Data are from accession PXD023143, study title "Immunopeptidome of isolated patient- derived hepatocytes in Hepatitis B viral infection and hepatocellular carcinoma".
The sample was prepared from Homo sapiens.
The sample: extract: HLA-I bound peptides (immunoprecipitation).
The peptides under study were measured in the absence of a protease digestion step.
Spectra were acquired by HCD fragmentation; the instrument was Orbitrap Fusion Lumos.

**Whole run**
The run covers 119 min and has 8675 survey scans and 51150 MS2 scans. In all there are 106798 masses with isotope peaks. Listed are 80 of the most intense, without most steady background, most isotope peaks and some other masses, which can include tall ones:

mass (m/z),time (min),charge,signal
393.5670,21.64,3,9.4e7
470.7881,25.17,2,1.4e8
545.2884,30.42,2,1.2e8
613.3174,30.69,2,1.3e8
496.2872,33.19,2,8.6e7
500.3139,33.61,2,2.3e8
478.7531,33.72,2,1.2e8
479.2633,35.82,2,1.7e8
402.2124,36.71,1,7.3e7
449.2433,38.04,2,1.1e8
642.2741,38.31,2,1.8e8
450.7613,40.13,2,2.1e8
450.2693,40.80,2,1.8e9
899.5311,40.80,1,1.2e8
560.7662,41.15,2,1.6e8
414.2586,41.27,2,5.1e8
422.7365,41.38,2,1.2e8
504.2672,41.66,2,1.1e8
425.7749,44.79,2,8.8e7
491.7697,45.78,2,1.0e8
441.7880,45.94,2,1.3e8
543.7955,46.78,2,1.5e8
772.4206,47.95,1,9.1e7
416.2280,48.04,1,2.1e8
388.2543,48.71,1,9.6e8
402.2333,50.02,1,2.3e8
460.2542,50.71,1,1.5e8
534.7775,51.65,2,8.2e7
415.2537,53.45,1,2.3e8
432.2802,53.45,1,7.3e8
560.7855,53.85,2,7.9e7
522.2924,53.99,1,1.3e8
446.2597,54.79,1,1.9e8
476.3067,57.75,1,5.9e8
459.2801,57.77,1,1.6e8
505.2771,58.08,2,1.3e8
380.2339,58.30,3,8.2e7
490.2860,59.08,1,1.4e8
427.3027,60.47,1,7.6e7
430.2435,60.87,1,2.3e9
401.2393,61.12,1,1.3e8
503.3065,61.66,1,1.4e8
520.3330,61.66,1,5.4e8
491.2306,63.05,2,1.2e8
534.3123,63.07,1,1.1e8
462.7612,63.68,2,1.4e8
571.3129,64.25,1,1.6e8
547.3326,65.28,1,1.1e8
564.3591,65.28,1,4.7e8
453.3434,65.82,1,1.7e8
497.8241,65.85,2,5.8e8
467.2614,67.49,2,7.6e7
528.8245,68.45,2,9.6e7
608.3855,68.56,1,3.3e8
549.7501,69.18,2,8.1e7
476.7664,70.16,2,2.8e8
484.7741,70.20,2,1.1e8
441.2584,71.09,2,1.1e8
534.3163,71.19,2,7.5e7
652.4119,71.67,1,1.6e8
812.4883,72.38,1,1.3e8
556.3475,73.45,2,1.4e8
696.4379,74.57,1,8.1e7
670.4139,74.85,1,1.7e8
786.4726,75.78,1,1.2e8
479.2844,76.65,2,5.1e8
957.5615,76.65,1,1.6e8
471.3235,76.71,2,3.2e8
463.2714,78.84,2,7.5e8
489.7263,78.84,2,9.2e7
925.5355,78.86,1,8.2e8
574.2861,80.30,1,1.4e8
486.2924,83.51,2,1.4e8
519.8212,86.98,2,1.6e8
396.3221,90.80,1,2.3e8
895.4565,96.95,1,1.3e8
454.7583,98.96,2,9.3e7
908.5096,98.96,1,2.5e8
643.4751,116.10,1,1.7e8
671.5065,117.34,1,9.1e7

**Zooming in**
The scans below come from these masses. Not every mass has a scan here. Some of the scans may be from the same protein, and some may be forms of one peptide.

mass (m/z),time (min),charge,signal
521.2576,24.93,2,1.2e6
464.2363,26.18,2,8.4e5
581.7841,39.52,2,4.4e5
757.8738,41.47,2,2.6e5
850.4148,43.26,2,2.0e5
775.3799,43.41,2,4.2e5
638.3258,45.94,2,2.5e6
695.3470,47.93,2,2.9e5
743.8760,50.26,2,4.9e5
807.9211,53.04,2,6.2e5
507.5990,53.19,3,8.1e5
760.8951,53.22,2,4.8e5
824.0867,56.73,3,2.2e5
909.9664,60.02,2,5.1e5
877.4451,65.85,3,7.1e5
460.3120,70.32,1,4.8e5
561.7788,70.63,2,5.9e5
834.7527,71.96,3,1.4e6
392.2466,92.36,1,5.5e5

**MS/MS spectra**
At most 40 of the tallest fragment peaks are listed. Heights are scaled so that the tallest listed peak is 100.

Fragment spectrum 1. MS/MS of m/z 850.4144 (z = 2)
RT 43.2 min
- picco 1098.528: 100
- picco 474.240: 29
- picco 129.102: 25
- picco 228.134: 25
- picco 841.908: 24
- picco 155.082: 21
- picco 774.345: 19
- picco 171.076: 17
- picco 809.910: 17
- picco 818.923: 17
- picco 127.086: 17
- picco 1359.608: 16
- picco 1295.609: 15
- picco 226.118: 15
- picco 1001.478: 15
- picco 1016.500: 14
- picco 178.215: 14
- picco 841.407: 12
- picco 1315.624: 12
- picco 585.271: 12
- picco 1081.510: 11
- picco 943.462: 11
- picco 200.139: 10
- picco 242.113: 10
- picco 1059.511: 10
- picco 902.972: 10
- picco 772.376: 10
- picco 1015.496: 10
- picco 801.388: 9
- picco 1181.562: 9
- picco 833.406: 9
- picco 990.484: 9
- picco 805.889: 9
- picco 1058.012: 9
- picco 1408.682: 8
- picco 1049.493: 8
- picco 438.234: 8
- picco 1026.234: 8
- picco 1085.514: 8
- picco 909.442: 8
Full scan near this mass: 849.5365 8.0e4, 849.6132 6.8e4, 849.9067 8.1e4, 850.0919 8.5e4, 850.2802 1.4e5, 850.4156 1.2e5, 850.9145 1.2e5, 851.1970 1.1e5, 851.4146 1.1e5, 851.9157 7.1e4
Proposed peptide: QVLNM(+15.99)PNLNADQRNG (confidence 90%)
Interpreted peaks: y10 = 1098.528; y4 = 474.240; b2 = 228.134; parent-NH3²⁺ = 841.908; y7 = 774.345; y12 = 1359.608; y12-CH4SO = 1295.609; y9 = 1001.478; parent-H2O²⁺ = 841.407; b5-NH3 = 585.271; y10-NH3 = 1081.510; a2 = 200.139; y11-CH4SO = 1181.562; b4-NH3 = 438.234; b8-NH3 = 909.442

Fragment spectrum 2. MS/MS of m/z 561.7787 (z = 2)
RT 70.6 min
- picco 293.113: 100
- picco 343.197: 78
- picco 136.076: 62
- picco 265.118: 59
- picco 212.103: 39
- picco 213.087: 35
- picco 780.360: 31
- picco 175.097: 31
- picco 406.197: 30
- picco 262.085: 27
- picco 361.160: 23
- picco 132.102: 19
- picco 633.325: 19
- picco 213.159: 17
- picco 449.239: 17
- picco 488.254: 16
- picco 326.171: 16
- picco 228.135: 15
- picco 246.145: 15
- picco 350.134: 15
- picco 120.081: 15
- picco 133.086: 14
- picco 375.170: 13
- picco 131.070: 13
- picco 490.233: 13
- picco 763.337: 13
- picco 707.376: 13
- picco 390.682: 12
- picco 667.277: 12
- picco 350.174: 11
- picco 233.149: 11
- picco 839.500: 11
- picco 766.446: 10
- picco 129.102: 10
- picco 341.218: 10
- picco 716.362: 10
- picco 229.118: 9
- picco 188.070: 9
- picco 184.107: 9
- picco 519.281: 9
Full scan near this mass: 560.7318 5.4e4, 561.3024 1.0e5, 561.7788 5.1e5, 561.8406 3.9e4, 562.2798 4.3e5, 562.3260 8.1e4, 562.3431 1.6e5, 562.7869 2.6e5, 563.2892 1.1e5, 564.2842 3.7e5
Proposed peptide: YEILNM(+15.99)PNL (confidence 99%)
Interpreted peaks: b2 = 293.113; y3 = 343.197; imm(Y) = 136.076; a2 = 265.118; internal PN = 212.103; b6 = 780.360; b3 = 406.197; internal NM(+15.99) = 262.085; y1 = 132.102; b5 = 633.325; internal ILNM(+15.99) = 488.254; y3-NH3 = 326.171; y2-H2O = 228.135; y2 = 246.145; internal LNM(+15.99) = 375.170; y4 = 490.233; b6-NH3 = 763.337; y7-CH4SO = 766.446; internal ILN = 341.218; b6-CH4SO = 716.362; y2-NH3 = 229.118; internal PN-CO = 184.107; b4 = 519.281

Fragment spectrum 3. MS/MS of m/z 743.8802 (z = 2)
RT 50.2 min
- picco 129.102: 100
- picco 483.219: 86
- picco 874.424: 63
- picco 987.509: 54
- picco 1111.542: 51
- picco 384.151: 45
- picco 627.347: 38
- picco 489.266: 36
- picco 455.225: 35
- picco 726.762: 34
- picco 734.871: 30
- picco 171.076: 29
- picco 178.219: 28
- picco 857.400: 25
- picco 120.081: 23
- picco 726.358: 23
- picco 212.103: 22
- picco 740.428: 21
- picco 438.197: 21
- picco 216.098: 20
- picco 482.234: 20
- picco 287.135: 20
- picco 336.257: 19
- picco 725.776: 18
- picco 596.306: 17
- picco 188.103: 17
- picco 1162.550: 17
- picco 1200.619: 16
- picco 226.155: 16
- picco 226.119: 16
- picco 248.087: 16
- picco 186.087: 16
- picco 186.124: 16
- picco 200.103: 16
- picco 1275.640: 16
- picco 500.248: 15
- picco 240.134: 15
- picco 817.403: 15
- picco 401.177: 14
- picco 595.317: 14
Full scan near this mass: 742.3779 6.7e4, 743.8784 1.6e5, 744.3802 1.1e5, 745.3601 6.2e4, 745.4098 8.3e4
Proposed peptide: QSANVLGEAQKLND (confidence 99%)
Interpreted peaks: b5-NH3 = 483.219; y8 = 874.424; y9 = 987.509; b4-NH3 = 384.151; y4 = 489.266; parent-H2O²⁺ = 734.871; y8-NH3 = 857.400; b2 = 216.098; b5-H2O = 482.234; b3 = 287.135; b6-NH3 = 596.306; a2 = 188.103; y11 = 1200.619; y2 = 248.087; internal AN = 186.087; internal AQ = 200.103; b5 = 500.248; y7 = 817.403; b4 = 401.177; b6-H2O = 595.317

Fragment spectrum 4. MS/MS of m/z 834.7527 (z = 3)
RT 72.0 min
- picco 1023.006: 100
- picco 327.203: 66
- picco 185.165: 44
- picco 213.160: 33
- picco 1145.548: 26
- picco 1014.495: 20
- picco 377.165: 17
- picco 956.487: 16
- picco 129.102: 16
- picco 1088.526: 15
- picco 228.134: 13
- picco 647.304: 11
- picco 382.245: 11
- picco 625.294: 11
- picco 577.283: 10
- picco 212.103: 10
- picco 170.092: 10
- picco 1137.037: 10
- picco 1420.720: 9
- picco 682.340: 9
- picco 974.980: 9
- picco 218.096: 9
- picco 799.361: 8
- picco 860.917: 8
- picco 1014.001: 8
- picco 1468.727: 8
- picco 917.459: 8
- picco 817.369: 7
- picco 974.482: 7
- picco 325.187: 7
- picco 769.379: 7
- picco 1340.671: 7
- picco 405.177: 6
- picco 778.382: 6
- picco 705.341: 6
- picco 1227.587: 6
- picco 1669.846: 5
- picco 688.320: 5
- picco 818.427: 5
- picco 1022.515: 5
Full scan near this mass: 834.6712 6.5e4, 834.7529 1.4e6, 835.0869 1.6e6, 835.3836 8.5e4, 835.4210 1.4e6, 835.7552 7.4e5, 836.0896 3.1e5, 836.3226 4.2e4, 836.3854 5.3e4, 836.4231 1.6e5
Proposed peptide: VLNMPNLNADQRNGFIQSLKDD (confidence 99%)
Interpreted peaks: y18²⁺ = 1023.006; b3 = 327.203; a2 = 185.165; b2 = 213.160; y20²⁺ = 1145.548; y18-NH3²⁺ = 1014.495; y3 = 377.165; y19²⁺ = 1088.526; internal LN = 228.134; internal PNLNAD = 625.294; y5 = 577.283; internal PN = 212.103; y20-NH3²⁺ = 1137.037; y12 = 1420.720; y17²⁺+i = 974.980; y15²⁺ = 860.917; y18-H2O²⁺ = 1014.001; y16²⁺ = 917.459; y17²⁺ = 974.482; internal PNL = 325.187; b14²⁺ = 769.379; y6 = 705.341; y6-NH3 = 688.320; y7 = 818.427; y9 = 1022.515

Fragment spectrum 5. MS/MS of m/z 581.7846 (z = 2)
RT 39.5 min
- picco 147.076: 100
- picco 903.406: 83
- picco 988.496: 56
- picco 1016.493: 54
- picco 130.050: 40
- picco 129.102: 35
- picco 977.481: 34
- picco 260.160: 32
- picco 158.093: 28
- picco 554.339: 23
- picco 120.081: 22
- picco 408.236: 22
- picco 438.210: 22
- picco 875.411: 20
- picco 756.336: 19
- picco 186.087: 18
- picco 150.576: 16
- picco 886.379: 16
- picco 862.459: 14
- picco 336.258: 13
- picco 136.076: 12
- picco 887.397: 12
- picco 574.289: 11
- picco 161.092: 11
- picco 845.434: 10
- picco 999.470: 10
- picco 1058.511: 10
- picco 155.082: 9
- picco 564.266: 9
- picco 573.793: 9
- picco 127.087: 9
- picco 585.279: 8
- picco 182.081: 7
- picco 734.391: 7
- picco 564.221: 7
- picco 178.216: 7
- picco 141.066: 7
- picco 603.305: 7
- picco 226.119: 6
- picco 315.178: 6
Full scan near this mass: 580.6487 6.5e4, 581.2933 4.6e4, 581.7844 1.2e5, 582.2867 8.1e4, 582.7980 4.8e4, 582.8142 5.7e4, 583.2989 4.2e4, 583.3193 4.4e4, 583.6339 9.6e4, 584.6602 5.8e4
Proposed peptide: NADQRNGFIQ (confidence 99%)
Interpreted peaks: y1 = 147.076; b8 = 903.406; a9 = 988.496; b9 = 1016.493; y1-NH3 = 130.050; y8 = 977.481; y2 = 260.160; a2 = 158.093; imm(F) = 120.081; a8 = 875.411; b7 = 756.336; b2 = 186.087; b8-NH3 = 886.379; y7 = 862.459; y7-NH3 = 845.434; b9-NH3 = 999.470; b5 = 585.279; y6 = 734.391

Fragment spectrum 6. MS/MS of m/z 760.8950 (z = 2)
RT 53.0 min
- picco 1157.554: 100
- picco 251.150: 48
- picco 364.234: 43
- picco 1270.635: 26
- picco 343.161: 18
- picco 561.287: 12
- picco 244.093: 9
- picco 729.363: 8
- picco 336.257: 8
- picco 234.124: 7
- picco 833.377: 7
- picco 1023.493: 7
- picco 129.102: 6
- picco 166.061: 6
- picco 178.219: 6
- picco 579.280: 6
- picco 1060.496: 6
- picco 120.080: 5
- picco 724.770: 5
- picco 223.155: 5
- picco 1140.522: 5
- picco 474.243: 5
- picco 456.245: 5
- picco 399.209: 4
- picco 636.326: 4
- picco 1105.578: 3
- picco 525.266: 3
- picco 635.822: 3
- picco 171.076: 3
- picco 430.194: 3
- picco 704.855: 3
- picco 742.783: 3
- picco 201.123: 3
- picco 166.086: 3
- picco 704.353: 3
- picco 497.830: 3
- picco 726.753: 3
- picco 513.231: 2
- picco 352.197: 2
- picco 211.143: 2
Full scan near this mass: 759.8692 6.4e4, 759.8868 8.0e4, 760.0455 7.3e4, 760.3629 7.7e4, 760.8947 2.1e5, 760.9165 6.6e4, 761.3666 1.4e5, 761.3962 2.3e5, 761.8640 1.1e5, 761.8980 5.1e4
Proposed peptide: LHLPNLTEEQRNG (confidence 99%)
Interpreted peaks: y10 = 1157.554; b2 = 251.150; b3 = 364.234; y11 = 1270.635; y7 = 833.377; y10²⁺ = 579.280; y9 = 1060.496; a2 = 223.155; y10-NH3 = 1140.522; y4 = 474.243; internal QRN = 399.209; y11²⁺+i = 636.326; y11²⁺ = 635.822; y12²⁺+i = 704.855; y12²⁺ = 704.353; internal LP = 211.143

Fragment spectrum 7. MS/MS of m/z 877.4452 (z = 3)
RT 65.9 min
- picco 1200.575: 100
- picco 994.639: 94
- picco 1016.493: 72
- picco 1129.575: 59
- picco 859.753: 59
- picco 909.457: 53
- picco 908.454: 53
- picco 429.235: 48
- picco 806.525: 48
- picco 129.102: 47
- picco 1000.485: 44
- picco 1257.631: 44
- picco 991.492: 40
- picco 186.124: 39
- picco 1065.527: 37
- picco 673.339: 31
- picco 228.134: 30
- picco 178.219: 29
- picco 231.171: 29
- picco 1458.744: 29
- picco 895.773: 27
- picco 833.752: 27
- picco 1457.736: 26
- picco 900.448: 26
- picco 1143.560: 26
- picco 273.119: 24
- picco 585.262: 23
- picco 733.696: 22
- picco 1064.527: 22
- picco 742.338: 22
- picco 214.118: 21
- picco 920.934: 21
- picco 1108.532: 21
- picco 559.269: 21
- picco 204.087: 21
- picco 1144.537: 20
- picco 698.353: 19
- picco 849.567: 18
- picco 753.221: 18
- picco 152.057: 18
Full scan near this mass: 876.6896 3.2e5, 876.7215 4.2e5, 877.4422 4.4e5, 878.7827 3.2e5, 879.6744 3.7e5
Proposed peptide: LNADQRNGFIQSLKDDPSQSANVL (confidence 90%)
Interpreted peaks: b22²⁺ = 1200.575; b9 = 1016.493; b10 = 1129.575; b16²⁺ = 908.454; b18²⁺ = 1000.485; b11 = 1257.631; b18-H2O²⁺ = 991.492; b2 = 228.134; y2 = 231.171; b13+i = 1458.744; b13 = 1457.736; b21²⁺ = 1143.560; internal SAN = 273.119; internal PSQSAN = 585.262; b19²⁺ = 1064.527; b6 = 698.353

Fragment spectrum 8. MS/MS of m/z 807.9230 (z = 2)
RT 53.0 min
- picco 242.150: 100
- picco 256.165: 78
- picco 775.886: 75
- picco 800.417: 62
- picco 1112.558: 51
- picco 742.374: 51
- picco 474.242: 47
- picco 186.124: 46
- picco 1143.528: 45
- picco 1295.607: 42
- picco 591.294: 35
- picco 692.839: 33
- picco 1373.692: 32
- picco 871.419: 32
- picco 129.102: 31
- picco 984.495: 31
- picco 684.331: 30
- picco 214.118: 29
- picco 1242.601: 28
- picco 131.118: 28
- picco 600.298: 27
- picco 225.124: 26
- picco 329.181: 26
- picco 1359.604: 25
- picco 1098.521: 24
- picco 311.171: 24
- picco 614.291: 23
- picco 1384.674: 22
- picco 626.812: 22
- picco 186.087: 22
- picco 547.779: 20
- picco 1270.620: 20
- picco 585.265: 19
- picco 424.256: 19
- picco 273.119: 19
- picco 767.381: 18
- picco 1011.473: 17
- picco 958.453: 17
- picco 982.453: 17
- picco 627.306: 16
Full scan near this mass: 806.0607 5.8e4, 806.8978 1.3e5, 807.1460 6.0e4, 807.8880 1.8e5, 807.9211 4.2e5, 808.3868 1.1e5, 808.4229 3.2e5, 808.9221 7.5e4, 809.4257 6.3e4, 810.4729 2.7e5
Proposed peptide: IQSLKDDPSQSANVL (confidence 99%)
Interpreted peaks: b2 = 242.150; b7 = 800.417; b10 = 1112.558; b14²⁺ = 742.374; internal NV-CO = 186.124; b11-H2O²⁺ = 591.294; b13²⁺ = 692.839; y13 = 1373.692; b9 = 984.495; b13-NH3²⁺ = 684.331; internal NV = 214.118; b11²⁺ = 600.298; b2-NH3 = 225.124; b3 = 329.181; b3-H2O = 311.171; b13 = 1384.674; b12-H2O²⁺ = 626.812; internal AN = 186.087; b10-H2O²⁺ = 547.779; b12 = 1270.620; internal PSQSAN = 585.265; b4-H2O = 424.256; internal SAN = 273.119; b12-NH3²⁺ = 627.306

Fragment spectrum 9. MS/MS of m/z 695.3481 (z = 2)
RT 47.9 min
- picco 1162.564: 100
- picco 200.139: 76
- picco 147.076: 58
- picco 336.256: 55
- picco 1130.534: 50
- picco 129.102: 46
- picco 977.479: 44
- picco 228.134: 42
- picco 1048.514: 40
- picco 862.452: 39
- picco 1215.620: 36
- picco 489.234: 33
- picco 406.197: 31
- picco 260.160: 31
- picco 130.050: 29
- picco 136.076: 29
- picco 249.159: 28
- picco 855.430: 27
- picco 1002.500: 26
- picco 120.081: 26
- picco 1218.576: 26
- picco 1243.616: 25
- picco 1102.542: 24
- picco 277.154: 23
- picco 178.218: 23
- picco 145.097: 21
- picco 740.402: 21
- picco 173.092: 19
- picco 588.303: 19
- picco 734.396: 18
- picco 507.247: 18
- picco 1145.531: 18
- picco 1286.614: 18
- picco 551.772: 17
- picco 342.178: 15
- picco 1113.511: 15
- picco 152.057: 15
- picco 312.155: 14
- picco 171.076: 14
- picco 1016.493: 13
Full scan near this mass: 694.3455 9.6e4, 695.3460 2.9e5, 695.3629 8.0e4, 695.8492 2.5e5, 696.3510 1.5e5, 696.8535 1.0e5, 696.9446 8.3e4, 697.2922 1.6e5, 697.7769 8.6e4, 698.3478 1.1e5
Against scan 5, this peptide measures about 227.13 Da heavier. Recurring here: scan 5's y1, y2, y6, y7 and y8. Shifted by that mass: scan 5's b8 to 1130.534 (b10 here), b9 to 1243.616 (b11 here).
Proposed peptide: NLNADQRNGFIQ (confidence 99%)
Interpreted peaks: y10 = 1162.564; a2 = 200.139; y1 = 147.076; b10 = 1130.534; y8 = 977.479; b2 = 228.134; y9 = 1048.514; y7 = 862.452; a11 = 1215.620; y2 = 260.160; y1-NH3 = 130.050; imm(F) = 120.081; b11 = 1243.616; a10 = 1102.542; y6 = 734.396; y10-NH3 = 1145.531; b3 = 342.178; b10-NH3 = 1113.511

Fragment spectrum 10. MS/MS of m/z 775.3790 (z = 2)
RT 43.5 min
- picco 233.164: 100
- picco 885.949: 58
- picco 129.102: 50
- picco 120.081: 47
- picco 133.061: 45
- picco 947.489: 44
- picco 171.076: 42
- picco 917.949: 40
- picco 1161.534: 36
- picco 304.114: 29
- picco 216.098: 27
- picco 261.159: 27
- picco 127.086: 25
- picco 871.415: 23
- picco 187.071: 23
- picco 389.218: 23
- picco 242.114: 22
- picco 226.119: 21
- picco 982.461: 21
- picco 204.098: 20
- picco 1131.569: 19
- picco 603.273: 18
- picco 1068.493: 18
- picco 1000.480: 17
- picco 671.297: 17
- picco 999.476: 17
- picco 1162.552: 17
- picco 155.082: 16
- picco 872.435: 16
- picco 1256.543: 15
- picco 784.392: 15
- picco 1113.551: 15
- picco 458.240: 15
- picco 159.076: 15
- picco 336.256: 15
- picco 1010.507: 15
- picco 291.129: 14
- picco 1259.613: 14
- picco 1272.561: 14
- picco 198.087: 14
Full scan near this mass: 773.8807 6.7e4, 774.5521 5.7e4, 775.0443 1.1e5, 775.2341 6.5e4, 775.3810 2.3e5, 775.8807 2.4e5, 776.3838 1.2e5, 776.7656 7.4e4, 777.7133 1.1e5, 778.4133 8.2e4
Proposed peptide: FIQSLKDDPSQSAN (confidence 99%)
Interpreted peaks: a2 = 233.164; imm(F) = 120.081; y1 = 133.061; b8 = 947.489; y11 = 1161.534; internal QS = 216.098; b2 = 261.159; y2-NH3 = 187.071; b3 = 389.218; y2 = 204.098; b10 = 1131.569; y6 = 603.273; b10-H2O = 1113.551; b4-H2O = 458.240; internal SA = 159.076; y3 = 291.129; y12-NH3 = 1272.561; internal QS-H2O = 198.087

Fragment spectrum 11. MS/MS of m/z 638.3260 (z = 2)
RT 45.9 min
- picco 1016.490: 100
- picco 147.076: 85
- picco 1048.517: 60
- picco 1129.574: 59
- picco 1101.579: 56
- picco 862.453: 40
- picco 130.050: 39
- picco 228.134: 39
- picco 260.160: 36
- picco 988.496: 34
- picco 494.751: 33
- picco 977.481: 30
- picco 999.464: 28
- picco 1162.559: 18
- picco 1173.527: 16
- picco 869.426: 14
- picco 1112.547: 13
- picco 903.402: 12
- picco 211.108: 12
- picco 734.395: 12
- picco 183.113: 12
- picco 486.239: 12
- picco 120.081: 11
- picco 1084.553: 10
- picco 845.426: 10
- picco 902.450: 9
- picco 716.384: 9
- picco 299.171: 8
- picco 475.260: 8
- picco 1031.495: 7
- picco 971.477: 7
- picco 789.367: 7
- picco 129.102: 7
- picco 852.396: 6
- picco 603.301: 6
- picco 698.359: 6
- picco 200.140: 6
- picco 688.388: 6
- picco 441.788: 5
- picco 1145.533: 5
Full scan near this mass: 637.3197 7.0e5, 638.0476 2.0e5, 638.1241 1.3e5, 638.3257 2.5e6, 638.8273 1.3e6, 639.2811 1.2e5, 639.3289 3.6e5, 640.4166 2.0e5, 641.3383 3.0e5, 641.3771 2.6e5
Against scan 5, this peptide measures about 113.08 Da heavier. The peaks in common include that scan's y1, y2, y6, y7 and y8. Shifted by that mass: that scan's b2 to 299.171 (b3 here), b5 to 698.359 (b6 here), b7 to 869.426 (b8 here), b8 to 1016.490 (b9 here), b9 to 1129.574 (b10 here).
Proposed peptide: LNADQRNGFIQ (confidence 99%)
Interpreted peaks: b9 = 1016.490; y1 = 147.076; y9 = 1048.517; b10 = 1129.574; a10 = 1101.579; y7 = 862.453; y1-NH3 = 130.050; b2 = 228.134; y2 = 260.160; a9 = 988.496; y8 = 977.481; b9-NH3 = 999.464; y10 = 1162.559; b8 = 869.426; b10-NH3 = 1112.547; b2-NH3 = 211.108; y6 = 734.395; imm(F) = 120.081; y7-NH3 = 845.426; b3 = 299.171; y9-NH3 = 1031.495; b8-NH3 = 852.396; b6 = 698.359; a2 = 200.140; y10-NH3 = 1145.533

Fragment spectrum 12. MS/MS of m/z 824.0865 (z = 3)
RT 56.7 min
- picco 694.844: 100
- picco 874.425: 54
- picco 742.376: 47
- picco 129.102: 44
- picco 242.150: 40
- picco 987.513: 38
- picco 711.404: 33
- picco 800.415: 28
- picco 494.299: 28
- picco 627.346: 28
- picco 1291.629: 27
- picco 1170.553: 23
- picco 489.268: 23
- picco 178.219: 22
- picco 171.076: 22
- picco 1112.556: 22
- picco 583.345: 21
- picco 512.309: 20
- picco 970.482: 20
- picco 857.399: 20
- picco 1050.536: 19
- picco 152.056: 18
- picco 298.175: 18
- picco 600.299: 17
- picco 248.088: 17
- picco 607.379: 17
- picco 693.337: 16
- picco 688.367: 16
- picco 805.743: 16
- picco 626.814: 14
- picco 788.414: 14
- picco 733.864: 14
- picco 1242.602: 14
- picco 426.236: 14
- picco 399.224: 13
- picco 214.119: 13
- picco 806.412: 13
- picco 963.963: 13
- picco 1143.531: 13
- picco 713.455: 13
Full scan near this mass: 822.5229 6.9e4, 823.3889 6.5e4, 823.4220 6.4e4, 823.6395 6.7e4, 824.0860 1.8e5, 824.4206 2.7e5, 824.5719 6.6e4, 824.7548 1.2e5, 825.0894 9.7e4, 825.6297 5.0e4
Against scan 8, the neutral mass is about 855.41 Da heavier. Shared peaks include scan 8's b2, b7, b10, b11²⁺ and b14²⁺.
Proposed peptide: IQSLKDDPSQSANVLGEAQKLND (confidence 90%)
Interpreted peaks: y8 = 874.425; b14²⁺ = 742.376; b2 = 242.150; y9 = 987.513; b7 = 800.415; y4 = 489.268; b10 = 1112.556; y9-NH3 = 970.482; y8-NH3 = 857.399; b11²⁺ = 600.299; y2 = 248.088; y6 = 688.367; b12-H2O²⁺ = 626.814; b14-NH3²⁺ = 733.864; internal VLGE = 399.224; internal NV = 214.119

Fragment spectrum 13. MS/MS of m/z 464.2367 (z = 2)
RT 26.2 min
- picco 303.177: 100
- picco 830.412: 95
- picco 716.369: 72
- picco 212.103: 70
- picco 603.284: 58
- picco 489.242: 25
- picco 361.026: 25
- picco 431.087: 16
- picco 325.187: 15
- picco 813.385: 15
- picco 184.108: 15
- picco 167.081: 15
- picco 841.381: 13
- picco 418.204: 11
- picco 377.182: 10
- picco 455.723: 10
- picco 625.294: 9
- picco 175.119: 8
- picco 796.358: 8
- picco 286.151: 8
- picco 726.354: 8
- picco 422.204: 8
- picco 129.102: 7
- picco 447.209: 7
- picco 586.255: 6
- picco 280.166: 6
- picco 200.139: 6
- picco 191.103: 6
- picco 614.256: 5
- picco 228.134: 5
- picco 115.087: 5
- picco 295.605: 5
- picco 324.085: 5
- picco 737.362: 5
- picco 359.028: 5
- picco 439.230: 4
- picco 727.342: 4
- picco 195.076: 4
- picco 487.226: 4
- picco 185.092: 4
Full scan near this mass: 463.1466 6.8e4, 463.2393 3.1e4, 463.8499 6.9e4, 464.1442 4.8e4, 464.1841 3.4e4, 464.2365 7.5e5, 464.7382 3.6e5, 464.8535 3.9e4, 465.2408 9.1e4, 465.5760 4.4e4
Proposed peptide: PNLNADQR (confidence 99%)
Interpreted peaks: y2 = 303.177; y7 = 830.412; y6 = 716.369; b2 = 212.103; y5 = 603.284; y4 = 489.242; b3 = 325.187; y7-NH3 = 813.385; a2 = 184.108; y3 = 418.204; parent-NH3²⁺ = 455.723; b6 = 625.294; y1 = 175.119; y2-NH3 = 286.151; b4-NH3 = 422.204; y5-NH3 = 586.255; internal NL-CO = 200.139; internal NL = 228.134; b4 = 439.230; b2-NH3 = 195.076

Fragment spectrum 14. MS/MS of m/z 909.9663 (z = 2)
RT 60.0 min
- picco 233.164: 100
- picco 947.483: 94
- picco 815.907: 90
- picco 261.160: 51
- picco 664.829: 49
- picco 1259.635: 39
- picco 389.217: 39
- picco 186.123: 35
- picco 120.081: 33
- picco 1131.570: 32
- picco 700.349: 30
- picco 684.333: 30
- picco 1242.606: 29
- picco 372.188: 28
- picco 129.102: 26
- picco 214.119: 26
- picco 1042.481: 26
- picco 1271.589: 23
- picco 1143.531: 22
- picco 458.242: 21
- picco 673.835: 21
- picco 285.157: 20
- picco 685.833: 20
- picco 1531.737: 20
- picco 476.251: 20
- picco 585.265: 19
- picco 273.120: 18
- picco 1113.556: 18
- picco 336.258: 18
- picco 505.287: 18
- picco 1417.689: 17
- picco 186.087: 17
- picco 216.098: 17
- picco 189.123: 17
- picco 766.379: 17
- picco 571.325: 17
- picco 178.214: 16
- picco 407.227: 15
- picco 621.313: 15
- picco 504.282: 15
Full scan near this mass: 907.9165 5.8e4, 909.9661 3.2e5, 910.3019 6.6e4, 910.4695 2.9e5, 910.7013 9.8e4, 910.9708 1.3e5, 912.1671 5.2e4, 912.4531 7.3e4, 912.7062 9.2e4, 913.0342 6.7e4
Relative to scan 10, this peptide measures about 269.17 Da heavier. The peaks in common include that scan's b2, b3, b8 and b10.
Proposed peptide: FIQSLKDDPSQSANVLG (confidence 99%)
Interpreted peaks: a2 = 233.164; b8 = 947.483; b15²⁺ = 815.907; b2 = 261.160; b12-H2O²⁺ = 664.829; b11 = 1259.635; b3 = 389.217; internal NV-CO = 186.123; imm(F) = 120.081; b10 = 1131.570; b13-H2O²⁺ = 700.349; b11-NH3 = 1242.606; b3-NH3 = 372.188; internal NV = 214.119; b4-H2O = 458.242; b12²⁺ = 673.835; internal ANV = 285.157; b14 = 1531.737; b4 = 476.251; internal PSQSAN = 585.265; internal SAN = 273.120; b10-H2O = 1113.556; b13 = 1417.689; internal AN = 186.087; internal QS = 216.098; y2 = 189.123; b14²⁺ = 766.379; b5-H2O = 571.325; b11-H2O²⁺ = 621.313

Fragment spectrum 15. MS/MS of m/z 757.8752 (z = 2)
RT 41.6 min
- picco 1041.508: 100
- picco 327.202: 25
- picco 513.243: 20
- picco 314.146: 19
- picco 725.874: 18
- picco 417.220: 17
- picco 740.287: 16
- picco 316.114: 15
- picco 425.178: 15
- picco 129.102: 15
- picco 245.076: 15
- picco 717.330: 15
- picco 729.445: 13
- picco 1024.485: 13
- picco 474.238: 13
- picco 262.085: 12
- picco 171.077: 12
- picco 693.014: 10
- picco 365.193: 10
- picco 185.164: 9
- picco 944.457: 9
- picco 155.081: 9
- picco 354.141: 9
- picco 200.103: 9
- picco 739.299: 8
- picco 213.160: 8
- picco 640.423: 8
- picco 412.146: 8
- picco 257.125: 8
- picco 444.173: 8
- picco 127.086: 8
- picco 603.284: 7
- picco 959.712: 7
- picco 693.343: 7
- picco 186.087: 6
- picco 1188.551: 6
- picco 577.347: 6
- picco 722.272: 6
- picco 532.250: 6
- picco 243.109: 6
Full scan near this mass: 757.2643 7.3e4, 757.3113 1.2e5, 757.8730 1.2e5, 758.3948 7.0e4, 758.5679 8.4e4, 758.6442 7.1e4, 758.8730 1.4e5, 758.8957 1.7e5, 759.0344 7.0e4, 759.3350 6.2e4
Proposed peptide: VLNM(+15.99)PNLNADQRN (confidence 99%)
Interpreted peaks: y9 = 1041.508; b3 = 327.202; parent-CH4SO²⁺ = 725.874; y3 = 417.220; y6 = 717.330; y9-NH3 = 1024.485; b4 = 474.238; internal NM(+15.99) = 262.085; a2 = 185.164; y8 = 944.457; b2 = 213.160; y5 = 603.284; internal NA = 186.087; y10 = 1188.551; y4 = 532.250

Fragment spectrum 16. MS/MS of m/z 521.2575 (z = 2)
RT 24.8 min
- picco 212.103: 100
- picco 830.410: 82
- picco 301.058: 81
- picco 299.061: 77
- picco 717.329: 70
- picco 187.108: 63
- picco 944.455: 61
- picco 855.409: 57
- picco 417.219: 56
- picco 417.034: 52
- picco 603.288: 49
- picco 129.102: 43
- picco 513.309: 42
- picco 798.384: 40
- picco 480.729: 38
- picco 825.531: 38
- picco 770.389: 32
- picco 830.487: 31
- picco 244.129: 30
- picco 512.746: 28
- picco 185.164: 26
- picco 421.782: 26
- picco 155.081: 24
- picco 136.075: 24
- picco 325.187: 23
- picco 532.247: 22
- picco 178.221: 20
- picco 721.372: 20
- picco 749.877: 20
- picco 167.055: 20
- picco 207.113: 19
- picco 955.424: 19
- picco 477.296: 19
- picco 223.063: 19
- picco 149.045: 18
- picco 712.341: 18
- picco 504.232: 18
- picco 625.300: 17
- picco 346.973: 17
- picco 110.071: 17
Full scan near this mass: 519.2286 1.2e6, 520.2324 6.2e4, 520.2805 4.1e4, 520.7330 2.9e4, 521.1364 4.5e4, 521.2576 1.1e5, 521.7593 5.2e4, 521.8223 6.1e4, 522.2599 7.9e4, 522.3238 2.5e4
Compared with scan 13, the neutral mass is about 114.04 Da heavier. The peaks in common include that scan's b2, b3 and b6. Shifted by that mass: scan 13's y2 to 417.219 (y3 here), y3 to 532.247 (y4 here), y4 to 603.288 (y5 here), y5 to 717.329 (y6 here), y6 to 830.410 (y7 here).
Proposed peptide: PNLNADQRN (confidence 99%)
Interpreted peaks: b2 = 212.103; y7 = 830.410; y6 = 717.329; y8 = 944.455; y3 = 417.219; y5 = 603.288; parent-NH3²⁺ = 512.746; b3 = 325.187; y4 = 532.247; b6 = 625.300

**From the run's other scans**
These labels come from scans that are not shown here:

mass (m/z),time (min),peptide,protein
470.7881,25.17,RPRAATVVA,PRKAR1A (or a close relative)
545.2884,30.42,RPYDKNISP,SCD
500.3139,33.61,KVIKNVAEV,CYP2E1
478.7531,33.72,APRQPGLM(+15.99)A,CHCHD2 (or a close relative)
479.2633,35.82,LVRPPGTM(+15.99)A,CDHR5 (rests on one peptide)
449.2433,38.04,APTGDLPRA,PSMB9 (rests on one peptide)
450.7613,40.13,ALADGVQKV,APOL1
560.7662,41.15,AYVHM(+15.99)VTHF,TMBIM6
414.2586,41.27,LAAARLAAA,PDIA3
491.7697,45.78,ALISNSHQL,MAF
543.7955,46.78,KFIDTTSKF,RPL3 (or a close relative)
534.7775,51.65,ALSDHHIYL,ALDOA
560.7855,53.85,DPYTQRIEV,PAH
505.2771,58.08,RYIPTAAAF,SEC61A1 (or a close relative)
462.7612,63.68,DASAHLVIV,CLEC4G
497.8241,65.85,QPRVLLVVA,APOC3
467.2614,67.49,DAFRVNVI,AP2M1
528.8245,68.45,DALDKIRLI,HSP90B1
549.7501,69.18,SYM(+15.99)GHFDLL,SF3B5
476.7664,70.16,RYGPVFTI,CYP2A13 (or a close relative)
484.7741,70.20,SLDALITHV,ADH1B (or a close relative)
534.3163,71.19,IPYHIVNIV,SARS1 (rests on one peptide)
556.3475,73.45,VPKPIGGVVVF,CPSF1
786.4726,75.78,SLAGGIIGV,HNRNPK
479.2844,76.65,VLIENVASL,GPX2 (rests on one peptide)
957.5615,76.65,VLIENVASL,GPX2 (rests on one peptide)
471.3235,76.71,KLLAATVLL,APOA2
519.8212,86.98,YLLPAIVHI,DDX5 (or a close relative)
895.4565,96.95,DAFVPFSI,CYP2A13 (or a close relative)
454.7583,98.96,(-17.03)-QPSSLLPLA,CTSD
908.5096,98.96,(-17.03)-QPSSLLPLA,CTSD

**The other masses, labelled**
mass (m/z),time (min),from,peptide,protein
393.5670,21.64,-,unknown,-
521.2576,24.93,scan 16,PNLNADQRN,"spa of Staphylococcus aureus, a contaminant"
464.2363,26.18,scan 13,PNLNADQR,"spa of Staphylococcus aureus, a contaminant"
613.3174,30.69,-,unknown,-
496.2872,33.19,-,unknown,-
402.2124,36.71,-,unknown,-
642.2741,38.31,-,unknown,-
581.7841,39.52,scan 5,NADQRNGFIQ,"spa of Staphylococcus aureus, a contaminant"
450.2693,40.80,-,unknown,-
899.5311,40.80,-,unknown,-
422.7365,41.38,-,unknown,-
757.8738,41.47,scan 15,VLNM(+15.99)PNLNADQRN,"spa of Staphylococcus aureus, a contaminant"
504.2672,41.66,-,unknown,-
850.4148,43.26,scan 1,QVLNM(+15.99)PNLNADQRNG,"spa of Staphylococcus aureus, a contaminant"
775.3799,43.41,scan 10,FIQSLKDDPSQSAN,"spa of Staphylococcus aureus, a contaminant"
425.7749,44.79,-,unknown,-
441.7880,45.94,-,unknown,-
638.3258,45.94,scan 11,LNADQRNGFIQ,"spa of Staphylococcus aureus, a contaminant"
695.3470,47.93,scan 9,NLNADQRNGFIQ,"spa of Staphylococcus aureus, a contaminant"
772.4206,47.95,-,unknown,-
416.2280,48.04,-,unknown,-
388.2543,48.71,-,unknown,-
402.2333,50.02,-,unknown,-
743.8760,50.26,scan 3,QSANVLGEAQKLND,"spa of Staphylococcus aureus, a contaminant"
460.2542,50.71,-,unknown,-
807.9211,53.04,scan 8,IQSLKDDPSQSANVL,"spa of Staphylococcus aureus, a contaminant"
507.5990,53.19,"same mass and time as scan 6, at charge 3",LHLPNLTEEQRNG,"spa of Staphylococcus aureus, a contaminant"
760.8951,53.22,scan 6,LHLPNLTEEQRNG,"spa of Staphylococcus aureus, a contaminant"
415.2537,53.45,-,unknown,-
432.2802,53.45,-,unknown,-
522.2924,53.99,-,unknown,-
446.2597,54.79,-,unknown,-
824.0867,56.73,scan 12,IQSLKDDPSQSANVLGEAQKLND,"spa of Staphylococcus aureus, a contaminant"
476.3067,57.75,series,"likely a PEG-type polymer or detergent, in a series 44.026 Da apart in neutral mass",-
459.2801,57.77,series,"likely a PEG-type polymer or detergent, in a series 44.026 Da apart in neutral mass",-
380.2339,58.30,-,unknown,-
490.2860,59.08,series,"likely a PEG-type polymer or detergent, in a series 44.026 Da apart in neutral mass",-
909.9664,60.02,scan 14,FIQSLKDDPSQSANVLG,"spa of Staphylococcus aureus, a contaminant"
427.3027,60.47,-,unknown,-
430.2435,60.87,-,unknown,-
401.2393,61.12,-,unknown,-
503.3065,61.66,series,"likely a PEG-type polymer or detergent, in a series 44.026 Da apart in neutral mass",-
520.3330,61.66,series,"likely a PEG-type polymer or detergent, in a series 44.026 Da apart in neutral mass",-
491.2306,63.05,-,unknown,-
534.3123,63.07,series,"likely a PEG-type polymer or detergent, in a series 44.026 Da apart in neutral mass",-
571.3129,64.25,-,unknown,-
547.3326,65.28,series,"likely a PEG-type polymer or detergent, in a series 44.026 Da apart in neutral mass",-
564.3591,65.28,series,"likely a PEG-type polymer or detergent, in a series 44.026 Da apart in neutral mass",-
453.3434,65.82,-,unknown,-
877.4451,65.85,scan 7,LNADQRNGFIQSLKDDPSQSANVL,"spa of Staphylococcus aureus, a contaminant"
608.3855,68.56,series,"likely a PEG-type polymer or detergent, in a series 44.026 Da apart in neutral mass",-
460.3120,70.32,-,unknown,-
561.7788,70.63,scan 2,YEILNM(+15.99)PNL,"spa of Staphylococcus aureus, a contaminant"
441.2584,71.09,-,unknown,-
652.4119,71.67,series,"likely a PEG-type polymer or detergent, in a series 44.026 Da apart in neutral mass",-
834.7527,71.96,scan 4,VLNMPNLNADQRNGFIQSLKDD,"spa of Staphylococcus aureus, a contaminant"
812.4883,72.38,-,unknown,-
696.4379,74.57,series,"likely a PEG-type polymer or detergent, in a series 44.026 Da apart in neutral mass",-
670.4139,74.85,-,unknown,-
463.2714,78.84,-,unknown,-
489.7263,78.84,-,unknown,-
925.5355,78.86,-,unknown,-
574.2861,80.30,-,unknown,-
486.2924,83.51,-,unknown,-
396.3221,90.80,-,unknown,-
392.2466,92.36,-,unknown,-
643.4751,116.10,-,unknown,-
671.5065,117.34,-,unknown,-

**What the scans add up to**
- Scans 1, 2, 3, 4, 5, 6, 7, 8, 9, 10, 11, 12, 13, 14, 15 and 16: 16 peptides of Immunoglobulin G-binding protein A (spa, P38507, Staphylococcus aureus), a common contaminant. These scans cover residues 49-87, 109-117 and 286-298 of its 508 residues.